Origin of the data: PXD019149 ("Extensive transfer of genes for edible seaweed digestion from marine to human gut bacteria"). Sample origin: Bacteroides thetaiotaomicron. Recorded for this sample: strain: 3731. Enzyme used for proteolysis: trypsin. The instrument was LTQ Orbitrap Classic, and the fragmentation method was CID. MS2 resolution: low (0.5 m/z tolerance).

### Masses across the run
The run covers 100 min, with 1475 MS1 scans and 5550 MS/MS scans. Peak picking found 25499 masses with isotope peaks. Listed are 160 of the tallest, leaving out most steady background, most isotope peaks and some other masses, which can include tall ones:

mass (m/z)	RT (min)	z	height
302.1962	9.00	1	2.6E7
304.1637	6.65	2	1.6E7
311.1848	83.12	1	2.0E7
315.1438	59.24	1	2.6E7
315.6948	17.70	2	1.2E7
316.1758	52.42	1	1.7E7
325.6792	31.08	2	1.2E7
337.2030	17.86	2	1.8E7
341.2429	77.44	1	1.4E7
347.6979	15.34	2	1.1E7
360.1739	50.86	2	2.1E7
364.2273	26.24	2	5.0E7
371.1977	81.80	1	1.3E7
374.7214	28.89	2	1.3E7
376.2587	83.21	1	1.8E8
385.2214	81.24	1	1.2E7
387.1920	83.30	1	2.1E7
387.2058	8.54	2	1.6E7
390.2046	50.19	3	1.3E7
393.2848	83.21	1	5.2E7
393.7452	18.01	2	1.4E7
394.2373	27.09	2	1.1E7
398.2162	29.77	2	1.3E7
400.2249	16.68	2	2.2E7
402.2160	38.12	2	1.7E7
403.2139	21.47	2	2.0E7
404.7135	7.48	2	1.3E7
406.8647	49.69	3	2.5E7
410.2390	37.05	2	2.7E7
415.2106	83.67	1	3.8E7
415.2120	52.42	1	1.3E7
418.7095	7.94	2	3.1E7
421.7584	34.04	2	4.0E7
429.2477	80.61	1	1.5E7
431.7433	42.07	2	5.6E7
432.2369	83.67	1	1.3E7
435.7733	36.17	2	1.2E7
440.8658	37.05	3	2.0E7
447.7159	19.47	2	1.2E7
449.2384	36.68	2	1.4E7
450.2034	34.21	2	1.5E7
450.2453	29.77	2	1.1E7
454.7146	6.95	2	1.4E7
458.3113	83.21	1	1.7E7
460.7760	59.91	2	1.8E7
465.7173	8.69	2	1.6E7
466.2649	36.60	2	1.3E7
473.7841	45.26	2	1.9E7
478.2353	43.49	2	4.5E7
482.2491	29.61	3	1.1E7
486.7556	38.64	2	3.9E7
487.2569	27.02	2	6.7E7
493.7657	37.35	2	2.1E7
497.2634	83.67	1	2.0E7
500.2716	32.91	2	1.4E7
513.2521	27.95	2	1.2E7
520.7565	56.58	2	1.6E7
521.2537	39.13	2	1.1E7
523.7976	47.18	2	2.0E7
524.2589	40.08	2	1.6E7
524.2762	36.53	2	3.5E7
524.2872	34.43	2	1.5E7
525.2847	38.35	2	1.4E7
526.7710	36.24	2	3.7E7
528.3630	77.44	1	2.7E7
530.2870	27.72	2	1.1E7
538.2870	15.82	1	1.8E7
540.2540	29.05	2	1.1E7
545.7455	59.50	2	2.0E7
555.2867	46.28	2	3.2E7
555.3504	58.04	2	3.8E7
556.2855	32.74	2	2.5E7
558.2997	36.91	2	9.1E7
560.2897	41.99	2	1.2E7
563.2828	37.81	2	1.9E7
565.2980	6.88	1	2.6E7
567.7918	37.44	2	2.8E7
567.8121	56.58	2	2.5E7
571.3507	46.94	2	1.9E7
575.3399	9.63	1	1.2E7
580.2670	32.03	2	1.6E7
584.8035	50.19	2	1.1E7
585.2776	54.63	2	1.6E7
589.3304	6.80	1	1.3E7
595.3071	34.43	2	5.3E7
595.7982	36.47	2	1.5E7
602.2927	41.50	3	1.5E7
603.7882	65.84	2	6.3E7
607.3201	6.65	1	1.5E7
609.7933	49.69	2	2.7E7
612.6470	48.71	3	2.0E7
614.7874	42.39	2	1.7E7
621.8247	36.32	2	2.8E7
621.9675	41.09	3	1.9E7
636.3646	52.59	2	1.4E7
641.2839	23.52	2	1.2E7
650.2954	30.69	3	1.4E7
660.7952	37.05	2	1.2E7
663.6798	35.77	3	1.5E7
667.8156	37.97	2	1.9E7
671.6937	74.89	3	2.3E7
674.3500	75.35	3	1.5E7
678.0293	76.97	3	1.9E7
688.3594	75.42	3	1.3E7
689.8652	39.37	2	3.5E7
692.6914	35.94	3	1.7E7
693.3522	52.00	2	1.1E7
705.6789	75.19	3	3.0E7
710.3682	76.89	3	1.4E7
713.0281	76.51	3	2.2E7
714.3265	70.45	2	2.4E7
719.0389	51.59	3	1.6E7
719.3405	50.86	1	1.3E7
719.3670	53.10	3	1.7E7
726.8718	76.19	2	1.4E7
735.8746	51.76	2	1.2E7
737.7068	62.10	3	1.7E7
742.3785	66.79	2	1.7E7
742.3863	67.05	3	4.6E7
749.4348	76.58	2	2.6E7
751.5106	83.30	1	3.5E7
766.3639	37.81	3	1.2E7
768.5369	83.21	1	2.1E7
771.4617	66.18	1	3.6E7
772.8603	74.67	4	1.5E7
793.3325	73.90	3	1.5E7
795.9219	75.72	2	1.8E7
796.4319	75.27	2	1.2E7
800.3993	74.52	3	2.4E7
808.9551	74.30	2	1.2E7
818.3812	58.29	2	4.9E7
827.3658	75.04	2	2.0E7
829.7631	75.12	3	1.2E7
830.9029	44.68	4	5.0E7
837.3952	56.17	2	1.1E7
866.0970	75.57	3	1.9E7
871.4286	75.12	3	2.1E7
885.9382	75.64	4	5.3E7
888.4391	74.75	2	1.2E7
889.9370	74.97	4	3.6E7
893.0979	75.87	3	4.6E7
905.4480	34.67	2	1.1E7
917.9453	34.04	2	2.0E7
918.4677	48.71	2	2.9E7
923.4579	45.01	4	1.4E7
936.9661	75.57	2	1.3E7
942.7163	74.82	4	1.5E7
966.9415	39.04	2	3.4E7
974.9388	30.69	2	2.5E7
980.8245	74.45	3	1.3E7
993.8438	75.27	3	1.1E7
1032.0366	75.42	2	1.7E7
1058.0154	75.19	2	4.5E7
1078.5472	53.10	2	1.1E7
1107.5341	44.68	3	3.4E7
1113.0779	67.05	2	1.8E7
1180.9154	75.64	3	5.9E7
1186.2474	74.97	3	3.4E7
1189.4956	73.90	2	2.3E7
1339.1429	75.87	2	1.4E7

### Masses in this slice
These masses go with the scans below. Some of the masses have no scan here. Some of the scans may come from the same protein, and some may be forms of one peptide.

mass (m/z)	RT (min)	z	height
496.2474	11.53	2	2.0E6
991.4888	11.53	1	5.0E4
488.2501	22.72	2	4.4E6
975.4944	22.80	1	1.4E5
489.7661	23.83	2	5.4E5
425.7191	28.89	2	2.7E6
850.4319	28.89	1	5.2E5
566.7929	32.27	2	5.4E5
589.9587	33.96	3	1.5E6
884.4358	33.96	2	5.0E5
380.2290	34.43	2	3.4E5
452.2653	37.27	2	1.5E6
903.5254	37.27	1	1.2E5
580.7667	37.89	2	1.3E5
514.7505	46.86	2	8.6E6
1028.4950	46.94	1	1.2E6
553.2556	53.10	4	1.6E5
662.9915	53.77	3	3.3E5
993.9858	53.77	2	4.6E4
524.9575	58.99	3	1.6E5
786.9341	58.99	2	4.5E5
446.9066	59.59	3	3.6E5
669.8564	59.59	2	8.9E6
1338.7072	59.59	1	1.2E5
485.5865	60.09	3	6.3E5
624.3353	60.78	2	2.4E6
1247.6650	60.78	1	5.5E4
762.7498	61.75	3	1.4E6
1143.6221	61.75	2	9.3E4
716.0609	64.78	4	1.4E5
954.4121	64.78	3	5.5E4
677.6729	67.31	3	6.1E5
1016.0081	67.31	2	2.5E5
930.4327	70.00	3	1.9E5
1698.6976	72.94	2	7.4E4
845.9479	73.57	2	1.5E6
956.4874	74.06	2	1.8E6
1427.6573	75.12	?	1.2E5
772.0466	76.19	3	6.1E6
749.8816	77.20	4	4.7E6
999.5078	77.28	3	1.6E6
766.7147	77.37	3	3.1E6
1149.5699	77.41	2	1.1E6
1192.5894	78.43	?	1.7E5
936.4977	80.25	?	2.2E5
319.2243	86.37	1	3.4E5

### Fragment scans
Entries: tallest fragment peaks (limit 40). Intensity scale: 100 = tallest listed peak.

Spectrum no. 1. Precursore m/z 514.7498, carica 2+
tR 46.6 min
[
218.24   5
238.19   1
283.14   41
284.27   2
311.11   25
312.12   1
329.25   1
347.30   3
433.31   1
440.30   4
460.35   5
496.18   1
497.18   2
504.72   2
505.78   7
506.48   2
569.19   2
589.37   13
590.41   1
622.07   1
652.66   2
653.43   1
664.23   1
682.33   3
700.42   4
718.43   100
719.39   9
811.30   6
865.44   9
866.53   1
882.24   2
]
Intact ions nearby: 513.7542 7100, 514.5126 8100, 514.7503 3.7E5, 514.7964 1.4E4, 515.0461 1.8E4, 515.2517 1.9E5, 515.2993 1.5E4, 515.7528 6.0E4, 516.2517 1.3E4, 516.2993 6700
First choice: YFEELEAK - 99%
Protein: Peptidyl-prolyl cis-trans isomerase (fklB_1, A0A174SLF1)
Assignments:
718.43 → y6
283.14 → a2
311.11 → b2
589.37 → y5
719.39 → y6 13C
865.44 → y7
505.78 → precursor-H2O 2+
811.30 → b6
460.35 → y4
218.24 → y2
440.30 → b3
700.42 → y6-H2O
347.30 → y3
682.33 → b5
569.19 → b4
590.41 → y5 13C
866.53 → y7 13C

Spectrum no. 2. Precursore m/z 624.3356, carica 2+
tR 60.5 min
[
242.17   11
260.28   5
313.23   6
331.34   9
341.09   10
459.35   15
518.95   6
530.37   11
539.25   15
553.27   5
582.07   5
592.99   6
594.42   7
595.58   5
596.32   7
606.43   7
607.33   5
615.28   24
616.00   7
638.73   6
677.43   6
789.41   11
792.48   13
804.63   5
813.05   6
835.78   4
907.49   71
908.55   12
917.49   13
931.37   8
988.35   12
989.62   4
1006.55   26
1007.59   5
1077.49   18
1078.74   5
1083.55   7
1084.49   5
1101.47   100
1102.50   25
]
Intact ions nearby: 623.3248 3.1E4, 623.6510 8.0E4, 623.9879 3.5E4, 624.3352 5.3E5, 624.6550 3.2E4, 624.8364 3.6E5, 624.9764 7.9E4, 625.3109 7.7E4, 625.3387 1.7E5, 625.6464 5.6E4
First choice: GIAVDDFAQAIK - 99%
Protein: Peptidyl-prolyl cis-trans isomerase (fklB_1, A0A174SLF1)
Assignments:
1101.47 → b11
907.49 → y8
1006.55 → y9
1102.50 → b11 13C
615.28 → precursor-H2O 2+
1077.49 → y10
459.35 → y4
539.25 → y10 2+
792.48 → y7
917.49 → b9
908.55 → y8 13C
988.35 → b10
789.41 → b8
242.17 → b3
530.37 → y5
341.09 → b4
331.34 → y3
1083.55 → b11-H2O
677.43 → y6
553.27 → b6-H2O
1007.59 → y9 13C
260.28 → y2
989.62 → y9-NH3

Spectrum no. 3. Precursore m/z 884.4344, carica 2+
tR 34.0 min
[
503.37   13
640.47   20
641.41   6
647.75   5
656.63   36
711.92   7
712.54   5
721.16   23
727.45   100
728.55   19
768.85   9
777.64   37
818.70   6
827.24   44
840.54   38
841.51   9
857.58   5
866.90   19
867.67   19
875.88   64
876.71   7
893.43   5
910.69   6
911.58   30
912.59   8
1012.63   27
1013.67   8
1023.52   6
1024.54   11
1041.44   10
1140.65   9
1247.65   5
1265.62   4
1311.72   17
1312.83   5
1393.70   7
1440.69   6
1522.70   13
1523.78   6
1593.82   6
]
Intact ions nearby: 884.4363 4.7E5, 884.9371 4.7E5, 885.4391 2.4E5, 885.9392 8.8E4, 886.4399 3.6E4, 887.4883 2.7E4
First choice: DVLEGNQTAISHQEAR - 99%
Protein: Peptidyl-prolyl cis-trans isomerase (fklB_1, A0A174SLF1)
Assignments:
727.45 → y6
875.88 → precursor-H2O 2+
827.24 → y15 2+
840.54 → y7
777.64 → y14 2+
656.63 → y12 2+
911.58 → y8
1012.63 → y9
721.16 → y13 2+
640.47 → y5
728.55 → y6 13C
1311.72 → y12
1522.70 → b14
503.37 → y4
1024.54 → b10-NH3
841.51 → y7 13C
1140.65 → y10
1013.67 → y9 13C
912.59 → y8 13C
711.92 → y13-H2O 2+
1393.70 → b13
1023.52 → b10-H2O
1593.82 → b15
1440.69 → y13
641.41 → y5 13C
1523.78 → b14 13C
1247.65 → b12-H2O
1312.83 → y12 13C
893.43 → y8-H2O
857.58 → b8
1265.62 → b12

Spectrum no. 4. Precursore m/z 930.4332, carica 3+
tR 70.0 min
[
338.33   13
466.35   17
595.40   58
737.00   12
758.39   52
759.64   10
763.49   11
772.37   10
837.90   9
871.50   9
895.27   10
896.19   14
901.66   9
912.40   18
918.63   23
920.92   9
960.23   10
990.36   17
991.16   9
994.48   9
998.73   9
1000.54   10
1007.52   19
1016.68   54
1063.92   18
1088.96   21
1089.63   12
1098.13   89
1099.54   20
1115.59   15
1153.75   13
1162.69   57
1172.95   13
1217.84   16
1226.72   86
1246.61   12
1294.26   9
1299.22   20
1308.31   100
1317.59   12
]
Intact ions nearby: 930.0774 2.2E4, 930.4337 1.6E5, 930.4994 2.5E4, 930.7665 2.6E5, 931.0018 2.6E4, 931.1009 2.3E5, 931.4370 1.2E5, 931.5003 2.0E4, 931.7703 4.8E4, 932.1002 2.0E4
First choice: TVHVSTYQAASGAGAAAMDELYEQYR - 90%
Protein: Aspartate-semialdehyde dehydrogenase (asd, A0A6I0N8B3)
Assignments:
1308.31 → b25 2+
1098.13 → b22 2+
1226.72 → y23 2+ or b24 2+
595.40 → y4
1162.69 → b23 2+
1016.68 → b21 2+
758.39 → y5
1299.22 → b25-H2O 2+
1007.52 → b21-H2O 2+
466.35 → y3
1217.84 → b24-H2O 2+ or y23-H2O 2+
1115.59 → y8
338.33 → y2 or b3
1153.75 → b23-H2O 2+
1317.59 → y10
737.00 → b16 2+
1246.61 → y9
763.49 → b17-H2O 2+
960.23 → b20 2+
1000.54 → y7
772.37 → b17 2+
837.90 → b18 2+
871.50 → y6

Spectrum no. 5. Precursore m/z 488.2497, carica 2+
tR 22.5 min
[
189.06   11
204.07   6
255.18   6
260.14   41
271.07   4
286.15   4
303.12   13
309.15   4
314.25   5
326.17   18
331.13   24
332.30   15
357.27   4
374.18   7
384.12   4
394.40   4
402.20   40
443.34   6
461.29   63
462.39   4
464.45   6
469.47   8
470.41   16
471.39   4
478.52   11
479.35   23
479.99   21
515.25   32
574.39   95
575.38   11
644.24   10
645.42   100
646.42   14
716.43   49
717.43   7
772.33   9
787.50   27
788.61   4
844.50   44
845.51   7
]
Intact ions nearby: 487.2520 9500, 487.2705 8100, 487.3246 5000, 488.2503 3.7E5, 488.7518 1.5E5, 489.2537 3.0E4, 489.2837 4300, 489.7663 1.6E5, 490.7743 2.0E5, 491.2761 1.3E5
First choice: MGAAAIEQGK - 99%
Protein: Peptidyl-prolyl cis-trans isomerase (fklB_1, A0A174SLF1)
Assignments:
645.42 → y6
574.39 → y5
461.29 → y4
716.43 → y7
844.50 → y9
260.14 → b3
402.20 → b5
515.25 → b6
787.50 → y8
331.13 → b4
479.35 → precursor-H2O 2+
646.42 → y6 13C
303.12 → a4
189.06 → b2
575.38 → y5 13C
644.24 → b7
772.33 → b8
845.51 → y9 13C
374.18 → a5
717.43 → y7 13C
443.34 → y4-H2O
204.07 → y2
394.40 → y8 2+
462.39 → y4 13C
384.12 → b5-H2O
788.61 → y8 13C

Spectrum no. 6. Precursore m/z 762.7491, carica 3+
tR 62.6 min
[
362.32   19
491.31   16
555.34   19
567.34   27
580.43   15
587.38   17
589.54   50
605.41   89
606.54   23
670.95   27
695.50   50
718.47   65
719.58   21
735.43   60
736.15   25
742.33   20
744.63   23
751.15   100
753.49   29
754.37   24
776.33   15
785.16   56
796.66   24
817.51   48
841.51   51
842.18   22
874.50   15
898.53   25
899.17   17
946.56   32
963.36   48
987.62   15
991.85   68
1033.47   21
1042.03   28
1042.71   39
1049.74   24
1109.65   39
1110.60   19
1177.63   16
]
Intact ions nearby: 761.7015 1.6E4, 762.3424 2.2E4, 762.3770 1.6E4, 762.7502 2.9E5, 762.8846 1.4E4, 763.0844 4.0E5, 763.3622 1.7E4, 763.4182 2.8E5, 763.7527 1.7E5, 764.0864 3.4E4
First choice: KPGVVTLPSGLQYEVINEGTGK - 99%
Protein: Peptidyl-prolyl cis-trans isomerase (fklB_1, A0A174SLF1)
Assignments:
605.41 → y6
991.85 → b19 2+
718.47 → y7
735.43 → b14 2+
785.16 → b15 2+
841.51 → b16 2+
695.50 → b7
589.54 → b12 2+
963.36 → b18 2+
817.51 → y8
1109.65 → y10
946.56 → y9
1042.03 → b20 2+
670.95 → b13 2+
898.53 → b17 2+
796.66 → y15 2+
1049.74 → b11
606.54 → y6 13C
719.58 → y7 13C
555.34 → y10 2+
1110.60 → y10 13C
362.32 → y4
587.38 → y6-H2O
491.31 → y5
1177.63 → b12
580.43 → b12-H2O 2+

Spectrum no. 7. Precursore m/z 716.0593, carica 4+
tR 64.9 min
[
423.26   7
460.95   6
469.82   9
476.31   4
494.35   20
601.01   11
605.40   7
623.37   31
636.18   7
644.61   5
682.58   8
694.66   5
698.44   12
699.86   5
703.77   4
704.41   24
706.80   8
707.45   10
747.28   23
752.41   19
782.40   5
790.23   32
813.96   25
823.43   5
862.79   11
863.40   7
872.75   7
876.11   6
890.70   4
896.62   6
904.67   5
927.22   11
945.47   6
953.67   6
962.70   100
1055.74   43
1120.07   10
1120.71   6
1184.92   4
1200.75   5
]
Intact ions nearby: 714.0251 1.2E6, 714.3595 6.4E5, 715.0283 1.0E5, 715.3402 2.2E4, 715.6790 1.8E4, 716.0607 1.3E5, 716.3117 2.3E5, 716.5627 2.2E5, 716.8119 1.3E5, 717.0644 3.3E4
First choice: YKDTDPYDLSDLSHDSAWEEAM(+15.99)TR - 90%
Protein: Phage-like protein (ERS852511_05117, A0A174V4I4)
Assignments:
962.70 → b17 2+
1055.74 → b18 2+
790.23 → b20 3+
623.37 → y5 or b5
813.96 → b21 3+
704.41 → b18 3+
747.28 → y19 3+ or b19 3+
494.35 → y4
752.41 → y6
862.79 → b22 3+
927.22 → b16 2+
1120.07 → y19 2+ or b19 2+
469.82 → y7 2+
423.26 → y3
876.11 → y15 2+
953.67 → b17-H2O 2+
823.43 → y14-H2O 2+
476.31 → y4-H2O

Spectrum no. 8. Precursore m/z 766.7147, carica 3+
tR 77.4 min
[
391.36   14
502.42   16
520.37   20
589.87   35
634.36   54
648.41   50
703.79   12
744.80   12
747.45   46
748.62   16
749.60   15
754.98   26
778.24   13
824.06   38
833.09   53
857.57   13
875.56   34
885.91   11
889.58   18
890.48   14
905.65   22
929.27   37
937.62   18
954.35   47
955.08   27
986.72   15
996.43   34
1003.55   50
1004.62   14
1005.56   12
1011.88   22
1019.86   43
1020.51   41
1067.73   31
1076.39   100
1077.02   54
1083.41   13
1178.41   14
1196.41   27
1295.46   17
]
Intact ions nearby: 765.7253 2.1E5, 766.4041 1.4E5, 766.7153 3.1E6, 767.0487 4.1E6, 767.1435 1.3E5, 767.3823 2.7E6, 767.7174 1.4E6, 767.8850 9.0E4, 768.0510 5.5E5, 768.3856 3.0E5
First choice: LYNEEEFASLVQQINEMLK - 99%
Protein: TlpA family protein disulfide reductase (GAN75_25555, A0A3E5HEI3)
Assignments:
1076.39 → b18 2+
634.36 → y5
833.09 → b14 2+
648.41 → b11 2+
1003.55 → y8
954.35 → b16 2+ or y16 2+
747.45 → y6
1019.86 → b17 2+
824.06 → b14-H2O 2+
589.87 → b10-H2O 2+
996.43 → b8
875.56 → y7
1067.73 → b18-H2O 2+
1196.41 → b10
1011.88 → y17 2+
520.37 → y4 or b4
1295.46 → b11
748.62 → y6 13C
1004.62 → y8 13C
391.36 → y3 or b3
1083.41 → b9
778.24 → b6
857.57 → y7-H2O

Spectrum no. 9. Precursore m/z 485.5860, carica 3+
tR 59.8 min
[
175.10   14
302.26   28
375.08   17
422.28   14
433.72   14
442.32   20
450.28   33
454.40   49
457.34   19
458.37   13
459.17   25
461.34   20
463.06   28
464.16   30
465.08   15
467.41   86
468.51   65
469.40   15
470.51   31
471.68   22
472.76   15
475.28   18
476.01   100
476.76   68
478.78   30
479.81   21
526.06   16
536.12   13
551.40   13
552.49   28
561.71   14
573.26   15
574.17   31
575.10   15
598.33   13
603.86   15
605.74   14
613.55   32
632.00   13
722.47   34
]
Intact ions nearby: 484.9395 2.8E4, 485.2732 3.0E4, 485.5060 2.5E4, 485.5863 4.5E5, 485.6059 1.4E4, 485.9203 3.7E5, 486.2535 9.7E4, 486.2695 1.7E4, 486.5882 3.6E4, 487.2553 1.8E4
First choice: unassigned

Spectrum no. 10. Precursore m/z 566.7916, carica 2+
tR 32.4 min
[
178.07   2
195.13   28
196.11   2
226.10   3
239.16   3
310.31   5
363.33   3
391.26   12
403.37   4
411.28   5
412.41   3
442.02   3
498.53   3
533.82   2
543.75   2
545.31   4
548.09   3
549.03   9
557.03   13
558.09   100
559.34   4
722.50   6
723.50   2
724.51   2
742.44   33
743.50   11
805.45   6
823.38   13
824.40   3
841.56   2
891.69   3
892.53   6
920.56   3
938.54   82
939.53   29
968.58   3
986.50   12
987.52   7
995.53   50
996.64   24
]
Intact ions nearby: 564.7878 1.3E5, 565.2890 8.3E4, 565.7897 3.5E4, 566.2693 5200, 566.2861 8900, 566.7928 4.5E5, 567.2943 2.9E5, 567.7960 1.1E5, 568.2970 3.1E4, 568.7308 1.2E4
First choice: HGPVPAYTYK - 99%
Protein: Phage-like protein (ERS852511_05117, A0A174V4I4)
Assignments:
558.09 → precursor-H2O 2+
938.54 → y8
995.53 → y9
742.44 → y6
939.53 → y8 13C
195.13 → b2
996.64 → y9 13C
823.38 → b8
986.50 → b9
391.26 → b4
743.50 → y6 13C
987.52 → b9 13C
805.45 → b8-H2O
722.50 → b7
411.28 → y3
310.31 → y2
559.34 → b6
498.53 → y9 2+
968.58 → b9-H2O
920.56 → y8-H2O
363.33 → a4
723.50 → b7 13C
841.56 → y7
178.07 → b2-NH3

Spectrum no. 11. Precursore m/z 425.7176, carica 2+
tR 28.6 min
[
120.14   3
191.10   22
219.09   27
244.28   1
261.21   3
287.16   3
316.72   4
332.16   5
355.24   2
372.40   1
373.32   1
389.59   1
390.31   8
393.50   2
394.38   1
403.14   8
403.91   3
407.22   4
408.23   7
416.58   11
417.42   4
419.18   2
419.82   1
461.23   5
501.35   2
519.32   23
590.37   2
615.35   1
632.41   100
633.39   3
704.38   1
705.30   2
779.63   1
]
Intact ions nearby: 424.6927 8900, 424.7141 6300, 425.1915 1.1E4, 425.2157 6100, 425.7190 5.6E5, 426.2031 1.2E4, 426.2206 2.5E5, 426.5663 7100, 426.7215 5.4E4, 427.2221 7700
First choice: AFLEENK - 99%
Protein: Peptidyl-prolyl cis-trans isomerase (fklB_1, A0A174SLF1)
Assignments:
632.41 → y5
219.09 → b2
519.32 → y4
191.10 → a2
416.58 → precursor-H2O 2+
390.31 → y3
332.16 → b3
461.23 → b4
316.72 → y5 2+
261.21 → y2
120.14 → immonium F
633.39 → y5 13C
590.37 → b5
704.38 → b6

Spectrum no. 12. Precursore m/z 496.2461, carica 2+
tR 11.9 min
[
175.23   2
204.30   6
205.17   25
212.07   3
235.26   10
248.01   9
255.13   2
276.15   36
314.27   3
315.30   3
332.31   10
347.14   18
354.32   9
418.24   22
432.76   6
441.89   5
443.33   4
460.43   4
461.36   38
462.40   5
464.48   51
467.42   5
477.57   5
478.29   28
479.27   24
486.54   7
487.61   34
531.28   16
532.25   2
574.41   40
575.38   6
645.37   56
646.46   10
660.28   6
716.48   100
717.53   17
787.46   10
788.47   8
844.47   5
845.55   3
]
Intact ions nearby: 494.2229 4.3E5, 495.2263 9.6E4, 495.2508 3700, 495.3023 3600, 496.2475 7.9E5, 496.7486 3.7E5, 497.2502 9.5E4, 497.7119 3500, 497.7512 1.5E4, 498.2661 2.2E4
Against scan 5, this peptide measures about 15.99 Da heavier. Recurring here: scan 5's y2, y4, y5, y6, y7, y8 and y9. Moved by the same mass: that scan's b2 to 205.17, b3 to 276.15, b4 to 347.14, b5 to 418.24, b6 to 531.28.
First choice: M(+15.99)GAAAIEQGK - 99%
Protein: Peptidyl-prolyl cis-trans isomerase (fklB_1, A0A174SLF1)
Assignments:
716.48 → y7
645.37 → y6
574.41 → y5
461.36 → y4
276.15 → b3
487.61 → precursor-H2O 2+
205.17 → b2
418.24 → b5
347.14 → b4
717.53 → y7 13C
531.28 → b6
787.46 → y8
646.46 → y6 13C
332.31 → y3
788.47 → b8
575.38 → y5 13C
204.30 → y2
660.28 → b7
844.47 → y9
462.40 → y4 13C
443.33 → y4-H2O
315.30 → y3-NH3
532.25 → b6 13C

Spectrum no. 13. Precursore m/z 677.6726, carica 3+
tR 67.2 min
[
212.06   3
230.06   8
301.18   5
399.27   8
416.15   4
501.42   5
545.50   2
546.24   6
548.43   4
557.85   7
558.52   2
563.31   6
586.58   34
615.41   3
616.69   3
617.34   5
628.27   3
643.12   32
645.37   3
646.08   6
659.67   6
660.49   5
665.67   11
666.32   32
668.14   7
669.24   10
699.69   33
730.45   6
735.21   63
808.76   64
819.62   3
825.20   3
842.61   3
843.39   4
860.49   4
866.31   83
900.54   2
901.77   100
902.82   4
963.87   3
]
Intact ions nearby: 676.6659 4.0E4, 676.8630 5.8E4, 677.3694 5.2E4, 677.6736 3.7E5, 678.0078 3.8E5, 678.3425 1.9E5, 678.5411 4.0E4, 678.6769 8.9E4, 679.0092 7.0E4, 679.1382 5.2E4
First choice: DNADFALIGIDRDEPLEK - 99%
Protein: TlpA family protein disulfide reductase (GAN75_25555, A0A3E5HEI3)
Assignments:
901.77 → y16 2+
866.31 → y15 2+
808.76 → y14 2+
735.21 → y13 2+
586.58 → y10 2+
699.69 → y12 2+
643.12 → y11 2+
399.27 → b4-NH3
230.06 → b2
557.85 → y9 2+
546.24 → b5-NH3
563.31 → b5
730.45 → y6
617.34 → b6-NH3
501.42 → y8 2+
301.18 → b3
860.49 → b8
416.15 → b4
615.41 → y5
212.06 → b2-H2O

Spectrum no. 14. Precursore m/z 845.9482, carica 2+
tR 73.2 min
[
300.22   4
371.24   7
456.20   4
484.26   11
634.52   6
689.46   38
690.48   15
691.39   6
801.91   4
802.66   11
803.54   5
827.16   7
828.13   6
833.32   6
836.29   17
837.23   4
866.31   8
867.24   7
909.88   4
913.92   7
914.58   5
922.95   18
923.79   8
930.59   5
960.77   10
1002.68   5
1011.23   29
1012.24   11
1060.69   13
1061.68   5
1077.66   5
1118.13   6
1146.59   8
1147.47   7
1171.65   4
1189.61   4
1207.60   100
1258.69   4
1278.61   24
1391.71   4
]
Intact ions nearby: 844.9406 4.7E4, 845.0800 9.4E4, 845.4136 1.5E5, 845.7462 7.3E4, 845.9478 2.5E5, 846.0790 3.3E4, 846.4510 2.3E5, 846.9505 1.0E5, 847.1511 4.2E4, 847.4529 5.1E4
First choice: IGEIAPDFTITLTDGK - 90%
Protein: TlpA family protein disulfide reductase (GAN75_25555, A0A3E5HEI3)
Assignments:
1207.60 → y11
1278.61 → y12
484.26 → b5
634.52 → y6
456.20 → a5
1189.61 → y11-H2O
300.22 → b3
1391.71 → y13

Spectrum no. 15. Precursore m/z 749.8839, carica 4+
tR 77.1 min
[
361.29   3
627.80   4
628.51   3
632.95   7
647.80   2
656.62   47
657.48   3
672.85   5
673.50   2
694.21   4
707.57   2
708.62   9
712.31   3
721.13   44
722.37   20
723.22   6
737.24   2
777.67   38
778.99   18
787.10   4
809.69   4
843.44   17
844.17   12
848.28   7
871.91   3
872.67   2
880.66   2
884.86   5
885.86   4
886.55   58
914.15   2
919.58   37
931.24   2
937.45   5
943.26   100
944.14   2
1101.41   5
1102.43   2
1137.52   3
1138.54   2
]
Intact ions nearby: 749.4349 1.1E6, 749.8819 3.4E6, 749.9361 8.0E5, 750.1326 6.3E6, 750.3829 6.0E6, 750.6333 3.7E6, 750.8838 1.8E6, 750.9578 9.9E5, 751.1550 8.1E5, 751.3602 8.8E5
Relative to scan 3, this peptide measures about 1228.65 Da heavier. The peaks in common include scan 3's y12 2+, y13 2+ and y14 2+.
First choice: GIAVDDFAQAIKDVLEGNQTAISHQEAR - 90%
Protein: Peptidyl-prolyl cis-trans isomerase (fklB_1, A0A174SLF1)
Assignments:
943.26 → y26 3+
886.55 → y24 3+
656.62 → y12 2+
721.13 → y13 2+
777.67 → y14 2+
919.58 → y25 3+
778.99 → b15 2+
843.44 → b16 2+
1101.41 → b11
672.85 → b13 2+
627.80 → y11 2+
694.21 → y19 3+
871.91 → b17 2+
1102.43 → b11 13C

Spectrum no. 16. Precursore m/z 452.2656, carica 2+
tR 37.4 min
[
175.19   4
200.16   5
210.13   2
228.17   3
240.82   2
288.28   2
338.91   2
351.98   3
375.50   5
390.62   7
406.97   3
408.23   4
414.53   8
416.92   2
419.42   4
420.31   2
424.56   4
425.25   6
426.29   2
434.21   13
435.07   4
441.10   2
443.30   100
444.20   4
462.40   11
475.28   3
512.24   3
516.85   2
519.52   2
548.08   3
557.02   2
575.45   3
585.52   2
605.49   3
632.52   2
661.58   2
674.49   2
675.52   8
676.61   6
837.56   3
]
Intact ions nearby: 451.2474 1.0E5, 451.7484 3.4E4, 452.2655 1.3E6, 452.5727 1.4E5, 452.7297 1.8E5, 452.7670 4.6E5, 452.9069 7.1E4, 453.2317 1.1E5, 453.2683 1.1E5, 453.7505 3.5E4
First choice: QVTLSSLR - 95%
Protein: TlpA family protein disulfide reductase (GAN75_25555, A0A3E5HEI3)
Assignments:
443.30 → precursor-H2O 2+
462.40 → y4
425.25 → b4-NH3
200.16 → a2
375.50 → y3
175.19 → y1
228.17 → b2
575.45 → y5
512.24 → b5-NH3
210.13 → b2-H2O
288.28 → y2
426.29 → b4-NH3 13C

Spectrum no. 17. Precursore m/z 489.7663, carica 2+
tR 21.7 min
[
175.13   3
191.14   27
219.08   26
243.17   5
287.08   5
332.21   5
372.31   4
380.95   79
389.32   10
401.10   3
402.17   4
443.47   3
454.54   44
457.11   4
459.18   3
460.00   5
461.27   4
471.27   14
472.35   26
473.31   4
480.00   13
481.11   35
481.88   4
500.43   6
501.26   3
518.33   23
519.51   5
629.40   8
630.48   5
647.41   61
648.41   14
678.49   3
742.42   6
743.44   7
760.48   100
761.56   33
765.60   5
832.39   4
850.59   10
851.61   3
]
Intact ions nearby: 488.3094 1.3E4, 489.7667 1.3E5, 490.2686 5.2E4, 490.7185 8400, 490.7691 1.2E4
Relative to scan 11, the neutral mass is about 128.10 Da heavier. Recurring here: that scan's b2, b3 and b4. Shifted by that mass: that scan's b6 to 832.39 (b7 here), y2 to 389.32 (y3 here), y3 to 518.33 (y4 here), y4 to 647.41 (y5 here), y5 to 760.48 (y6 here).
First choice: AFLEENKK - 99%
Protein: Peptidyl-prolyl cis-trans isomerase (fklB_1, A0A174SLF1)
Assignments:
760.48 → y6
380.95 → y6 2+
647.41 → y5
454.54 → y7 2+
481.11 → precursor-H2O 2+
761.56 → y6 13C
191.14 → a2
219.08 → b2
518.33 → y4
648.41 → y5 13C
389.32 → y3
629.40 → y5-H2O
743.44 → y6-NH3
742.42 → y6-H2O
500.43 → y4-H2O
332.21 → b3
519.51 → y4 13C
832.39 → b7
461.27 → b4
372.31 → y3-NH3

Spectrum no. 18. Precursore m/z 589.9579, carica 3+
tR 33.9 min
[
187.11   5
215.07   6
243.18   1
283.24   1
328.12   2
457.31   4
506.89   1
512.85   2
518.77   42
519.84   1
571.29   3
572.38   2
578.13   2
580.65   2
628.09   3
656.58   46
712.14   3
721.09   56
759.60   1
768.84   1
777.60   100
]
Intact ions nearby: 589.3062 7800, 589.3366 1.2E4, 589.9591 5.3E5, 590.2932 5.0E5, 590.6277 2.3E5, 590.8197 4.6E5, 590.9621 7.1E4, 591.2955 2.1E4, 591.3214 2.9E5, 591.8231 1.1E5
The same neutral mass as scan 3, in a different charge state and at about the same time. Shared peaks include that scan's y12 2+, y13 2+ and y14 2+.
First choice: DVLEGNQTAISHQEAR - 90%
Protein: Peptidyl-prolyl cis-trans isomerase (fklB_1, A0A174SLF1)
Assignments:
777.60 → y14 2+
721.09 → y13 2+
656.58 → y12 2+
518.77 → y14 3+
215.07 → b2
187.11 → a2
457.31 → b4
328.12 → b3

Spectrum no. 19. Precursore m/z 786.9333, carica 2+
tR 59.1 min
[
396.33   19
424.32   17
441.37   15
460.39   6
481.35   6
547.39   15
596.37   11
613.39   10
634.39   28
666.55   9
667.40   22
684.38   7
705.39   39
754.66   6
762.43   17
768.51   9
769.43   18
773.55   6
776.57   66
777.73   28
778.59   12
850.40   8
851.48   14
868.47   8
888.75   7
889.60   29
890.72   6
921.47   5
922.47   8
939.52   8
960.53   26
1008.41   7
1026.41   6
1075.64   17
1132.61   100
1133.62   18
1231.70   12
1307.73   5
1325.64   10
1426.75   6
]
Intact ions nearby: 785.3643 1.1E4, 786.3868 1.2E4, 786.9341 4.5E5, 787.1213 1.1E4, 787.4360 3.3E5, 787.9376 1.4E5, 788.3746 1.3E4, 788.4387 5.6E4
First choice: LGGNVGDALAASSLVTK - 99%
Protein: Uncharacterized protein (GAN91_21735, C6II63)
Assignments:
1132.61 → y12
776.57 → y8
705.39 → y7
889.60 → y9
634.39 → y6
777.73 → y8 13C
960.53 → y10
667.40 → b8-NH3
769.43 → a9
1133.62 → y12 13C
1075.64 → y11
424.32 → b5-NH3
547.39 → y5
441.37 → b5
851.48 → b10-NH3
1231.70 → y13
596.37 → b7-NH3
1325.64 → b15
613.39 → b7
922.47 → b11-NH3
939.52 → b11
868.47 → b10
850.40 → b10-H2O
1008.41 → b12-H2O
684.38 → b8
481.35 → b6-NH3
1426.75 → b16
1026.41 → b12
890.72 → y9 13C
460.39 → y4
921.47 → b11-H2O
1307.73 → b15-H2O

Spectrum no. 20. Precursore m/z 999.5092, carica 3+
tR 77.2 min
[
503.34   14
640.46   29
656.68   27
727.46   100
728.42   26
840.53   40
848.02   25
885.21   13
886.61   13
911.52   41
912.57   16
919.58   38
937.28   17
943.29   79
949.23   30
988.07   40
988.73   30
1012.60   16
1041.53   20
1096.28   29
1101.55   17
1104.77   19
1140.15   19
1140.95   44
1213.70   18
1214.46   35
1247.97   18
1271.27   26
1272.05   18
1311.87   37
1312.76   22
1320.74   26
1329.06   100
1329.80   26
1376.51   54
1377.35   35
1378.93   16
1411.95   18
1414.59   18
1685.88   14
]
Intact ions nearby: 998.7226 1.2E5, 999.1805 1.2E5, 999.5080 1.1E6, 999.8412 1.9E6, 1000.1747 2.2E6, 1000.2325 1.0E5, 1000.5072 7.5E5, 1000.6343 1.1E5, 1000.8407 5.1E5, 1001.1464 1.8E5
The same neutral mass as scan 15, in a different charge state and at about the same time. The peaks in common include scan 15's b11, y12 2+, y25 3+ and y26 3+.
First choice: GIAVDDFAQAIKDVLEGNQTAISHQEAR - 99%
Protein: Peptidyl-prolyl cis-trans isomerase (fklB_1, A0A174SLF1)
Assignments:
1329.06 → y24 2+
727.46 → y6
943.29 → y26 3+
1376.51 → b26 2+
911.52 → y8
840.53 → y7
919.58 → y25 3+
1311.87 → y12 or b25 2+
988.73 → b10
640.46 → y5
656.68 → y12 2+
728.42 → y6 13C
1271.27 → y23 2+
848.02 → y23 3+
1140.15 → y21 2+
1104.77 → y20 2+
1213.70 → y22 2+
1411.95 → b27 2+
1247.97 → b24 2+
1101.55 → b11
1012.60 → y9
912.57 → y8 13C
503.34 → y4
1685.88 → b16

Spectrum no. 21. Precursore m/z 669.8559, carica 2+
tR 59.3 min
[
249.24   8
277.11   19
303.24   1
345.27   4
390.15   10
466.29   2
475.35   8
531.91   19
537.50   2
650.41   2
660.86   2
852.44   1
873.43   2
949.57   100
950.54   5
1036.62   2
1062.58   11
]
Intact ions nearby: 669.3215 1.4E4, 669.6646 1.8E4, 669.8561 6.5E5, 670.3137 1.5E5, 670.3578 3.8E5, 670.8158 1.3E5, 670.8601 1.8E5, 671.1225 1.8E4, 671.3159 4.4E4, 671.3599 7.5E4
First choice: LYIPSDLAYGAR - 99%
Protein: Peptidyl-prolyl cis-trans isomerase (fklB_1, A0A174SLF1)
Assignments:
949.57 → y9
531.91 → y10 2+
277.11 → b2
1062.58 → y10
390.15 → b3
249.24 → a2
475.35 → y9 2+
950.54 → y9 13C
466.29 → y4
650.41 → y6
873.43 → b8
1036.62 → b9
852.44 → y8
303.24 → y3

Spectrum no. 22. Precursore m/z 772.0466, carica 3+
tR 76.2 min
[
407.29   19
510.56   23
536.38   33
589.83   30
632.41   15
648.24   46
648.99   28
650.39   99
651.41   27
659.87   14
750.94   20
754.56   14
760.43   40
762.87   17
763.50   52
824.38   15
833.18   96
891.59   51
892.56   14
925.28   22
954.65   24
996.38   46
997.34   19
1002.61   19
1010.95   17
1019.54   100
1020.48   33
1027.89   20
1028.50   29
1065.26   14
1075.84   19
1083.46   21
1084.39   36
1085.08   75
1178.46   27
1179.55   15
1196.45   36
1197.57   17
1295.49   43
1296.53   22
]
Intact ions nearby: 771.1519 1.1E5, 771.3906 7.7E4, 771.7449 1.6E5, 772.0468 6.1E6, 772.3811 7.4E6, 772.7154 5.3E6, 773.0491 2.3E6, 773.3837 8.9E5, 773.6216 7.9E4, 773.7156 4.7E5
Compared with scan 8, this peptide measures about 16.00 Da heavier. Shared peaks include that scan's b8, b9, b10, b11, b11 2+ and b14 2+. Shifted by that mass, divided by the ion's charge: scan 8's b17 2+ to 1027.89, b18 2+ to 1084.39, y5 to 650.39, y6 to 763.50, y7 to 891.59.
First choice: LYNEEEFASLVQQINEM(+15.99)LK - 99%
Protein: TlpA family protein disulfide reductase (GAN75_25555, A0A3E5HEI3)
Assignments:
1019.54 → y8
650.39 → y5
833.18 → b14 2+
763.50 → y6
891.59 → y7
648.24 → b11 2+
996.38 → b8
1295.49 → b11
1084.39 → b18 2+
1196.45 → b10
536.38 → y4
1020.48 → y8 13C
589.83 → b10-H2O 2+
1178.46 → b10-H2O
651.41 → y5 13C
954.65 → b16 2+
510.56 → y8 2+
925.28 → b7
1296.53 → b11 13C
1083.46 → b9
1027.89 → b17 2+
407.29 → y3
997.34 → b8 13C
1197.57 → b10 13C
632.41 → y5-H2O or b5-NH3
1179.55 → b10-H2O 13C
659.87 → y11 2+
892.56 → y7 13C

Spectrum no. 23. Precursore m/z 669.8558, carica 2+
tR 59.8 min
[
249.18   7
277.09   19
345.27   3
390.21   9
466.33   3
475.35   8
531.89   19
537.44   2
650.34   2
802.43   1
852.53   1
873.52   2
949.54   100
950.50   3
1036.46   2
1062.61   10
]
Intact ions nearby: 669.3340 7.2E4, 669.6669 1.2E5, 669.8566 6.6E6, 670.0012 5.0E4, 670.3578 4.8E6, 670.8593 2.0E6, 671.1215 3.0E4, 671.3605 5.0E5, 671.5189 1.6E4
The same precursor as scan 21 and at about the same time. Recurring here: that scan's b3, b8, b9, y4, y9, y9 2+, y10 and y10 2+.
First choice: LYIPSDLAYGAR - 99%
Protein: Peptidyl-prolyl cis-trans isomerase (fklB_1, A0A174SLF1)
Assignments:
949.54 → y9
277.09 → b2
531.89 → y10 2+
1062.61 → y10
390.21 → b3
475.35 → y9 2+
249.18 → a2
950.50 → y9 13C
466.33 → y4
873.52 → b8
1036.46 → b9
537.44 → y5
802.43 → b7

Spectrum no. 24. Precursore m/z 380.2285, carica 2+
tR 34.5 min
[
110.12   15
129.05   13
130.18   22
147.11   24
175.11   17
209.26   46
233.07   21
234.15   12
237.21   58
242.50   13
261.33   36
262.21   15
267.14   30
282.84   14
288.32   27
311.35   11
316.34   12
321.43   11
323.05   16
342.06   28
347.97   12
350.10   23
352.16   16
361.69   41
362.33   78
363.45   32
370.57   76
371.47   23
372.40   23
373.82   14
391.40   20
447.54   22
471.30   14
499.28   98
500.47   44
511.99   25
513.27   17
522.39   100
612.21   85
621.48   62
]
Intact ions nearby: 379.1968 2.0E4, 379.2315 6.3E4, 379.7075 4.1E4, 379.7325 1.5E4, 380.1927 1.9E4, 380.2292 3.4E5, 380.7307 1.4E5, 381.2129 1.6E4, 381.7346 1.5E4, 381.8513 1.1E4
First choice: no peptide assigned

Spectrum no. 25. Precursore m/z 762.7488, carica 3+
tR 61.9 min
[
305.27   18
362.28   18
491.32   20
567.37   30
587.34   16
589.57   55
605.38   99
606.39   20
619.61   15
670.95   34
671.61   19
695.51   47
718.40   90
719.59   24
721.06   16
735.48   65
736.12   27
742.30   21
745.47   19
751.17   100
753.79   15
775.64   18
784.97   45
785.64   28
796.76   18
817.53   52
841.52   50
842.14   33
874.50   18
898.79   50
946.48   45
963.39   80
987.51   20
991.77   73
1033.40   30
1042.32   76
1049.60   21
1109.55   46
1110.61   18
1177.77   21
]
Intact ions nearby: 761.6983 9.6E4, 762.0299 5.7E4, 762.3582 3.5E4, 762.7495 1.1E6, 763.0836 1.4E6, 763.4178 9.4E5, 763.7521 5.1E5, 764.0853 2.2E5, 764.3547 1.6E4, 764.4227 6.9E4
Same precursor as scan 6. Shared peaks include that scan's y4, y5, y6, y7, y8, y9, y10 and y15 2+.
First choice: KPGVVTLPSGLQYEVINEGTGK - 99%
Protein: Peptidyl-prolyl cis-trans isomerase (fklB_1, A0A174SLF1)
Assignments:
605.38 → y6
718.40 → y7
963.39 → b18 2+
1042.32 → b20 2+
991.77 → b19 2+
735.48 → b14 2+
589.57 → b12 2+
817.53 → y8
898.79 → b17 2+
841.52 → b16 2+
695.51 → b7
1109.55 → y10
946.48 → y9
784.97 → b15 2+
670.95 → b13 2+
719.59 → y7 13C
1177.77 → b12
1049.60 → b11
491.32 → y5
606.39 → y6 13C
362.28 → y4
305.27 → y3
1110.61 → y10 13C
796.76 → y15 2+
587.34 → y6-H2O
619.61 → y11 2+

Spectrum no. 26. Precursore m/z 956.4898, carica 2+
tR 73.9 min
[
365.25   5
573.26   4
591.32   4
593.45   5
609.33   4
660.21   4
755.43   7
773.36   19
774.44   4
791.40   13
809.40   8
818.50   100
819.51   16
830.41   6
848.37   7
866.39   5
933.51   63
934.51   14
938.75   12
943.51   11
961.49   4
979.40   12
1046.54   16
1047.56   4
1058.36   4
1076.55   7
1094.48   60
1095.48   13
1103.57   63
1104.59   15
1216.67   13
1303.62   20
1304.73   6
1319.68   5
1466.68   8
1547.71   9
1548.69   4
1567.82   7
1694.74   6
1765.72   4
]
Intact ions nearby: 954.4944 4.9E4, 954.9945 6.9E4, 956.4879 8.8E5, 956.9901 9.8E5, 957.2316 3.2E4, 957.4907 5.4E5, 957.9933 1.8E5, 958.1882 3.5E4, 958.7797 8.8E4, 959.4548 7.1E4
First choice: STGVTYSLGLDPGADIFAK - 99%
Protein: TlpA family protein disulfide reductase (GAN75_25555, A0A3E5HEI3)
Assignments:
818.50 → y8
1103.57 → y11
933.51 → y9
1094.48 → b11
1303.62 → y13
1046.54 → y10
819.51 → y8 13C
1104.59 → y11 13C
934.51 → y9 13C
1216.67 → y12
791.40 → b8-H2O
1095.48 → b11 13C
979.40 → b10
1547.71 → b16
1466.68 → y14
809.40 → b8
1076.55 → b11-H2O
1567.82 → y15
848.37 → b9-H2O
1304.73 → y13 13C
1694.74 → b17
365.25 → y3
866.39 → b9
593.45 → y5
1319.68 → b14
1765.72 → b18
961.49 → b10-H2O
1047.56 → y10 13C
1548.69 → b16 13C
591.32 → b6-H2O
609.33 → b6

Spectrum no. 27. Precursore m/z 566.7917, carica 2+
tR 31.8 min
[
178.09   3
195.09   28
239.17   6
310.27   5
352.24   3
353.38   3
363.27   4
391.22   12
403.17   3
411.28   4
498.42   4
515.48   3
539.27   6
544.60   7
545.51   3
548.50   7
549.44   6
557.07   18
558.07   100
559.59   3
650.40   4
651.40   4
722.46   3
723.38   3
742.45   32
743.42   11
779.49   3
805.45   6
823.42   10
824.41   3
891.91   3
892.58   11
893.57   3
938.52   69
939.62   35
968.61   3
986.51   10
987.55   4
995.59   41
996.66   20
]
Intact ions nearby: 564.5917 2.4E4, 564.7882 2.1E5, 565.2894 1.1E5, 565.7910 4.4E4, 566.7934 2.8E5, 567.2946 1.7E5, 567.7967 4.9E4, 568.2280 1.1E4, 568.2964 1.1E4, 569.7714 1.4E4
Same precursor as scan 10. Shared peaks include that scan's b8, b9, y2, y3, y6, y8, y9 and y9 2+.
First choice: HGPVPAYTYK - 99%
Protein: Phage-like protein (ERS852511_05117, A0A174V4I4)
Assignments:
558.07 → precursor-H2O 2+
938.52 → y8
995.59 → y9
939.62 → y8 13C
742.45 → y6
195.09 → b2
996.66 → y9 13C
391.22 → b4
743.42 → y6 13C
823.42 → b8
986.51 → b9
805.45 → b8-H2O
310.27 → y2
498.42 → y9 2+
987.55 → b9 13C
363.27 → a4
411.28 → y3
722.46 → b7
968.61 → b9-H2O
178.09 → b2-NH3

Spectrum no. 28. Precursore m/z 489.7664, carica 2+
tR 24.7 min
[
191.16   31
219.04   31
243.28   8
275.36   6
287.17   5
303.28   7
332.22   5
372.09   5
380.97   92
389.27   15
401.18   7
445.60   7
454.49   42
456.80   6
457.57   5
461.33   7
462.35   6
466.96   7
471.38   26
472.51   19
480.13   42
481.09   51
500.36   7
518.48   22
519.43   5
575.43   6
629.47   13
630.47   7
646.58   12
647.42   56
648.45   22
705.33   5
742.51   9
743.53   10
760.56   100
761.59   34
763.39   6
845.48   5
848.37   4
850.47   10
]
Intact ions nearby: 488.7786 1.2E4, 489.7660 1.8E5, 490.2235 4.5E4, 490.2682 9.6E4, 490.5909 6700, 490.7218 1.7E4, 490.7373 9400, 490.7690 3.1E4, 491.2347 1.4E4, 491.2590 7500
Same precursor as scan 17, but 3 min later. Recurring here: scan 17's b3, b4, y3, y4, y5, y6, y6 2+ and y7 2+.
First choice: AFLEENKK - 99%
Protein: Peptidyl-prolyl cis-trans isomerase (fklB_1, A0A174SLF1)
Assignments:
760.56 → y6
380.97 → y6 2+
647.42 → y5
481.09 → precursor-H2O 2+
454.49 → y7 2+
761.59 → y6 13C
191.16 → a2
219.04 → b2
518.48 → y4
648.45 → y5 13C
389.27 → y3
629.47 → y5-H2O
743.53 → y6-NH3
742.51 → y6-H2O
500.36 → y4-H2O
461.33 → b4
275.36 → y2
332.22 → b3
519.43 → y4 13C

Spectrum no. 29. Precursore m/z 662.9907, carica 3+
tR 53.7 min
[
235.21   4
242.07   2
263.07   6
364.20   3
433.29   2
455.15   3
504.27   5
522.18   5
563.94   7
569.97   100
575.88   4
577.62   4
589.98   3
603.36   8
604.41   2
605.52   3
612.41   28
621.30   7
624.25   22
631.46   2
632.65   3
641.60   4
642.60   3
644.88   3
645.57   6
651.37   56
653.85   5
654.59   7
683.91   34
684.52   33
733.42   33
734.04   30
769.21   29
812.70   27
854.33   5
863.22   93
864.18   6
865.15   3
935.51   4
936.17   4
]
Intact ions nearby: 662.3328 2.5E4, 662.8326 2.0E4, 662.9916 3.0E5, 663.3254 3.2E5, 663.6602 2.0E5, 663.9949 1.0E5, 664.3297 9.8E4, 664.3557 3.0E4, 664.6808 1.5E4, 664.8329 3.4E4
First choice: VYTSAVPDMDYISGANKR - 90%
Protein: Phage-like protein (ERS852511_05117, A0A174V4I4)
Assignments:
863.22 → y16 2+
683.91 → y12 2+
733.42 → y13 2+
769.21 → y14 2+
812.70 → y15 2+
624.25 → y17-H2O 3+ or y17-NH3 3+
603.36 → b6-H2O
621.30 → b6
263.07 → b2
522.18 → b5
235.21 → a2
364.20 → b3
604.41 → b6-H2O 13C

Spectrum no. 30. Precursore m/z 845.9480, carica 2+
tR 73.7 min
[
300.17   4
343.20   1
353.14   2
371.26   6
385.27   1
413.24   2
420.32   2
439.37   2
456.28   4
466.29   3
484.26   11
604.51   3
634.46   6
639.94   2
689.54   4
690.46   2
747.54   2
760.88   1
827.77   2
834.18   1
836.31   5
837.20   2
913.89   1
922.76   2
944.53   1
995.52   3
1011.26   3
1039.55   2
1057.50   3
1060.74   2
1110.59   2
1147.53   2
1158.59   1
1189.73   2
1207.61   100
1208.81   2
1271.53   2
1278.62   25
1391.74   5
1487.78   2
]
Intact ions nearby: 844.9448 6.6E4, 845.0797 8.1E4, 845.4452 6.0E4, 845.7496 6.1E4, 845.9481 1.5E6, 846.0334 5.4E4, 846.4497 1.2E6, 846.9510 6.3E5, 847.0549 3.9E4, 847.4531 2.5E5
Same precursor as scan 14 and at about the same time. Shared peaks include that scan's b3, b5, y6, y11, y12 and y13.
First choice: IGEIAPDFTITLTDGK - 99%
Protein: TlpA family protein disulfide reductase (GAN75_25555, A0A3E5HEI3)
Assignments:
1207.61 → y11
1278.62 → y12
484.26 → b5
634.46 → y6
1391.74 → y13
300.17 → b3
456.28 → a5
1057.50 → b10
466.29 → b5-H2O
604.51 → y11 2+
995.52 → y9
413.24 → b4
639.94 → y12 2+
747.54 → y7
1039.55 → b10-H2O
1487.78 → b14
1158.59 → b11

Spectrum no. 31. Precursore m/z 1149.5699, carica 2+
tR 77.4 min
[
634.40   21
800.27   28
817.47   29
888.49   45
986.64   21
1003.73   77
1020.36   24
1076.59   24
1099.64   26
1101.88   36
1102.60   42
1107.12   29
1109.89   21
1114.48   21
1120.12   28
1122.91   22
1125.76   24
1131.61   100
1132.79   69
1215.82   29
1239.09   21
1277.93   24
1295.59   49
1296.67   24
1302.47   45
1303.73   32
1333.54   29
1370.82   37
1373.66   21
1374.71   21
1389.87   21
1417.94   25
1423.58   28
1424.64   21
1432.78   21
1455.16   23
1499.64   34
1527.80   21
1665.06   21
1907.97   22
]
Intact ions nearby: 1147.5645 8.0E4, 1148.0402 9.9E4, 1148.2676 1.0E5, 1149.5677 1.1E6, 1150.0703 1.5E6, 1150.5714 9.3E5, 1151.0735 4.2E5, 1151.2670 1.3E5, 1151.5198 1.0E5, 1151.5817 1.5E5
The same neutral mass as scan 8, at another charge and at about the same time. Recurring here: that scan's b11, y5 and y8.
First choice: LYNEEEFASLVQQINEMLK - 90%
Protein: TlpA family protein disulfide reductase (GAN75_25555, A0A3E5HEI3)
Assignments:
1003.73 → y8
1295.59 → b11
1302.47 → y11
1102.60 → y9
1215.82 → y10
1423.58 → b12
1296.67 → b11 13C
1907.97 → y16 or b16
986.64 → y8-NH3
1374.71 → y12 13C
1373.66 → y12
634.40 → y5
1424.64 → b12 13C

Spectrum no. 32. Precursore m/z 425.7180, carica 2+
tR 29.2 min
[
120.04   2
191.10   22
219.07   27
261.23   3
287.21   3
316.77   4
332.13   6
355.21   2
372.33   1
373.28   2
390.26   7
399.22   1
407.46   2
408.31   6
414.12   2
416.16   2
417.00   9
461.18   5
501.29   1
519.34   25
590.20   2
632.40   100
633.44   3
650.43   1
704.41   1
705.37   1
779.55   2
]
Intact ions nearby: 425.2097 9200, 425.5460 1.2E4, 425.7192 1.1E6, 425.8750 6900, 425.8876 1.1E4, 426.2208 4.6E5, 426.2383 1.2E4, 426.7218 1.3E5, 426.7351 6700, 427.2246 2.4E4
Same precursor as scan 11. The peaks in common include that scan's b4, b5, b6, y2, y3, y4, y5 and y5 2+.
First choice: AFLEENK - 99%
Protein: Peptidyl-prolyl cis-trans isomerase (fklB_1, A0A174SLF1)
Assignments:
632.40 → y5
219.07 → b2
519.34 → y4
191.10 → a2
417.00 → precursor-H2O 2+
390.26 → y3
332.13 → b3
461.18 → b4
316.77 → y5 2+
633.44 → y5 13C
261.23 → y2
590.20 → b5
120.04 → immonium F
501.29 → y4-H2O
704.41 → b6

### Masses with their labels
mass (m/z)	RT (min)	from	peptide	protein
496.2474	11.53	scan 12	M(+15.99)GAAAIEQGK	Peptidyl-prolyl cis-trans isomerase (A0A174SLF1)
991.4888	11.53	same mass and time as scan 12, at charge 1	M(+15.99)GAAAIEQGK	Peptidyl-prolyl cis-trans isomerase (A0A174SLF1)
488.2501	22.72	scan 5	MGAAAIEQGK	Peptidyl-prolyl cis-trans isomerase (A0A174SLF1)
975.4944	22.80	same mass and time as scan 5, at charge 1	MGAAAIEQGK	Peptidyl-prolyl cis-trans isomerase (A0A174SLF1)
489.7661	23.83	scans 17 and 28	AFLEENKK	Peptidyl-prolyl cis-trans isomerase (A0A174SLF1)
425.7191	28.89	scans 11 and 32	AFLEENK	Peptidyl-prolyl cis-trans isomerase (A0A174SLF1)
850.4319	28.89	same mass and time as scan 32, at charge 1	AFLEENK	Peptidyl-prolyl cis-trans isomerase (A0A174SLF1)
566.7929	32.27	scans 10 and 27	HGPVPAYTYK	Phage-like protein (A0A174V4I4)
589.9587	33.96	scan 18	DVLEGNQTAISHQEAR	Peptidyl-prolyl cis-trans isomerase (A0A174SLF1)
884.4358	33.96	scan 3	DVLEGNQTAISHQEAR	Peptidyl-prolyl cis-trans isomerase (A0A174SLF1)
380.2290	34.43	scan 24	unlabelled	-
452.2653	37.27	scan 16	QVTLSSLR	TlpA family protein disulfide reductase (A0A3E5HEI3)
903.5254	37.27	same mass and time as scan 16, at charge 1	QVTLSSLR	TlpA family protein disulfide reductase (A0A3E5HEI3)
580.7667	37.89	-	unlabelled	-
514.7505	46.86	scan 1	YFEELEAK	Peptidyl-prolyl cis-trans isomerase (A0A174SLF1)
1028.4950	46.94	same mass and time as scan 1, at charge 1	YFEELEAK	Peptidyl-prolyl cis-trans isomerase (A0A174SLF1)
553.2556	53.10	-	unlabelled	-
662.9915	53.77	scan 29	VYTSAVPDMDYISGANKR	Phage-like protein (A0A174V4I4)
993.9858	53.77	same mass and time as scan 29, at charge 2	VYTSAVPDMDYISGANKR	Phage-like protein (A0A174V4I4)
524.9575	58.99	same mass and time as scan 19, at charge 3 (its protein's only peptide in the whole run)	LGGNVGDALAASSLVTK	Uncharacterized protein (C6II63) (rests on one peptide)
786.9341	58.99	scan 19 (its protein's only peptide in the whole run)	LGGNVGDALAASSLVTK	Uncharacterized protein (C6II63) (rests on one peptide)
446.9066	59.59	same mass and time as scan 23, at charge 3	LYIPSDLAYGAR	Peptidyl-prolyl cis-trans isomerase (A0A174SLF1)
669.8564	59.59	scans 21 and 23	LYIPSDLAYGAR	Peptidyl-prolyl cis-trans isomerase (A0A174SLF1)
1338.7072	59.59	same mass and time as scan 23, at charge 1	LYIPSDLAYGAR	Peptidyl-prolyl cis-trans isomerase (A0A174SLF1)
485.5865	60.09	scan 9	unlabelled	-
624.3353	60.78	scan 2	GIAVDDFAQAIK	Peptidyl-prolyl cis-trans isomerase (A0A174SLF1)
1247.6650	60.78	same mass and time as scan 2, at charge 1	GIAVDDFAQAIK	Peptidyl-prolyl cis-trans isomerase (A0A174SLF1)
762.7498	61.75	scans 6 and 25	KPGVVTLPSGLQYEVINEGTGK	Peptidyl-prolyl cis-trans isomerase (A0A174SLF1)
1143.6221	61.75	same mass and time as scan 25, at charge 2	KPGVVTLPSGLQYEVINEGTGK	Peptidyl-prolyl cis-trans isomerase (A0A174SLF1)
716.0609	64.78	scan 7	YKDTDPYDLSDLSHDSAWEEAM(+15.99)TR	Phage-like protein (A0A174V4I4)
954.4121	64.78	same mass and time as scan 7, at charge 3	YKDTDPYDLSDLSHDSAWEEAM(+15.99)TR	Phage-like protein (A0A174V4I4)
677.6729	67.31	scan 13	DNADFALIGIDRDEPLEK	TlpA family protein disulfide reductase (A0A3E5HEI3)
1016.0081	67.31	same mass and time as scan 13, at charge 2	DNADFALIGIDRDEPLEK	TlpA family protein disulfide reductase (A0A3E5HEI3)
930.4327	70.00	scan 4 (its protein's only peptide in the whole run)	TVHVSTYQAASGAGAAAMDELYEQYR	asd (rests on one peptide)
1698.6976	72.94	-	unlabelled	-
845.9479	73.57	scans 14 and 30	IGEIAPDFTITLTDGK	TlpA family protein disulfide reductase (A0A3E5HEI3)
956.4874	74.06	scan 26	STGVTYSLGLDPGADIFAK	TlpA family protein disulfide reductase (A0A3E5HEI3)
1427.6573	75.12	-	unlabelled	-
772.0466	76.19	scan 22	LYNEEEFASLVQQINEM(+15.99)LK	TlpA family protein disulfide reductase (A0A3E5HEI3)
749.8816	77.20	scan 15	GIAVDDFAQAIKDVLEGNQTAISHQEAR	Peptidyl-prolyl cis-trans isomerase (A0A174SLF1)
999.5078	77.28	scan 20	GIAVDDFAQAIKDVLEGNQTAISHQEAR	Peptidyl-prolyl cis-trans isomerase (A0A174SLF1)
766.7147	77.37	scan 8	LYNEEEFASLVQQINEMLK	TlpA family protein disulfide reductase (A0A3E5HEI3)
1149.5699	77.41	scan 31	LYNEEEFASLVQQINEMLK	TlpA family protein disulfide reductase (A0A3E5HEI3)
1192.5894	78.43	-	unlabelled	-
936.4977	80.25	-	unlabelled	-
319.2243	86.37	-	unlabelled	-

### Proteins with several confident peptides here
- Scans 1, 2, 3, 5, 6, 11, 12, 15, 17, 18, 20, 21, 23, 25, 28 and 32: 9 peptides of Peptidyl-prolyl cis-trans isomerase (fklB_1, A0A174SLF1). These scans cover residues 41-68, 74-121 and 179-190 of its 212 residues.
- Scans 7, 10, 27 and 29: 3 peptides of Phage-like protein (ERS852511_05117, A0A174V4I4). These scans cover residues 59-68, 96-113 and 122-145 of its 185 residues.
- Scans 8, 13, 14, 16, 22, 26, 30 and 31: 5 peptides of TlpA family protein disulfide reductase (GAN75_25555, A0A3E5HEI3). These scans cover residues 58-81, 114-131, 138-156 and 182-200 of its 200 residues.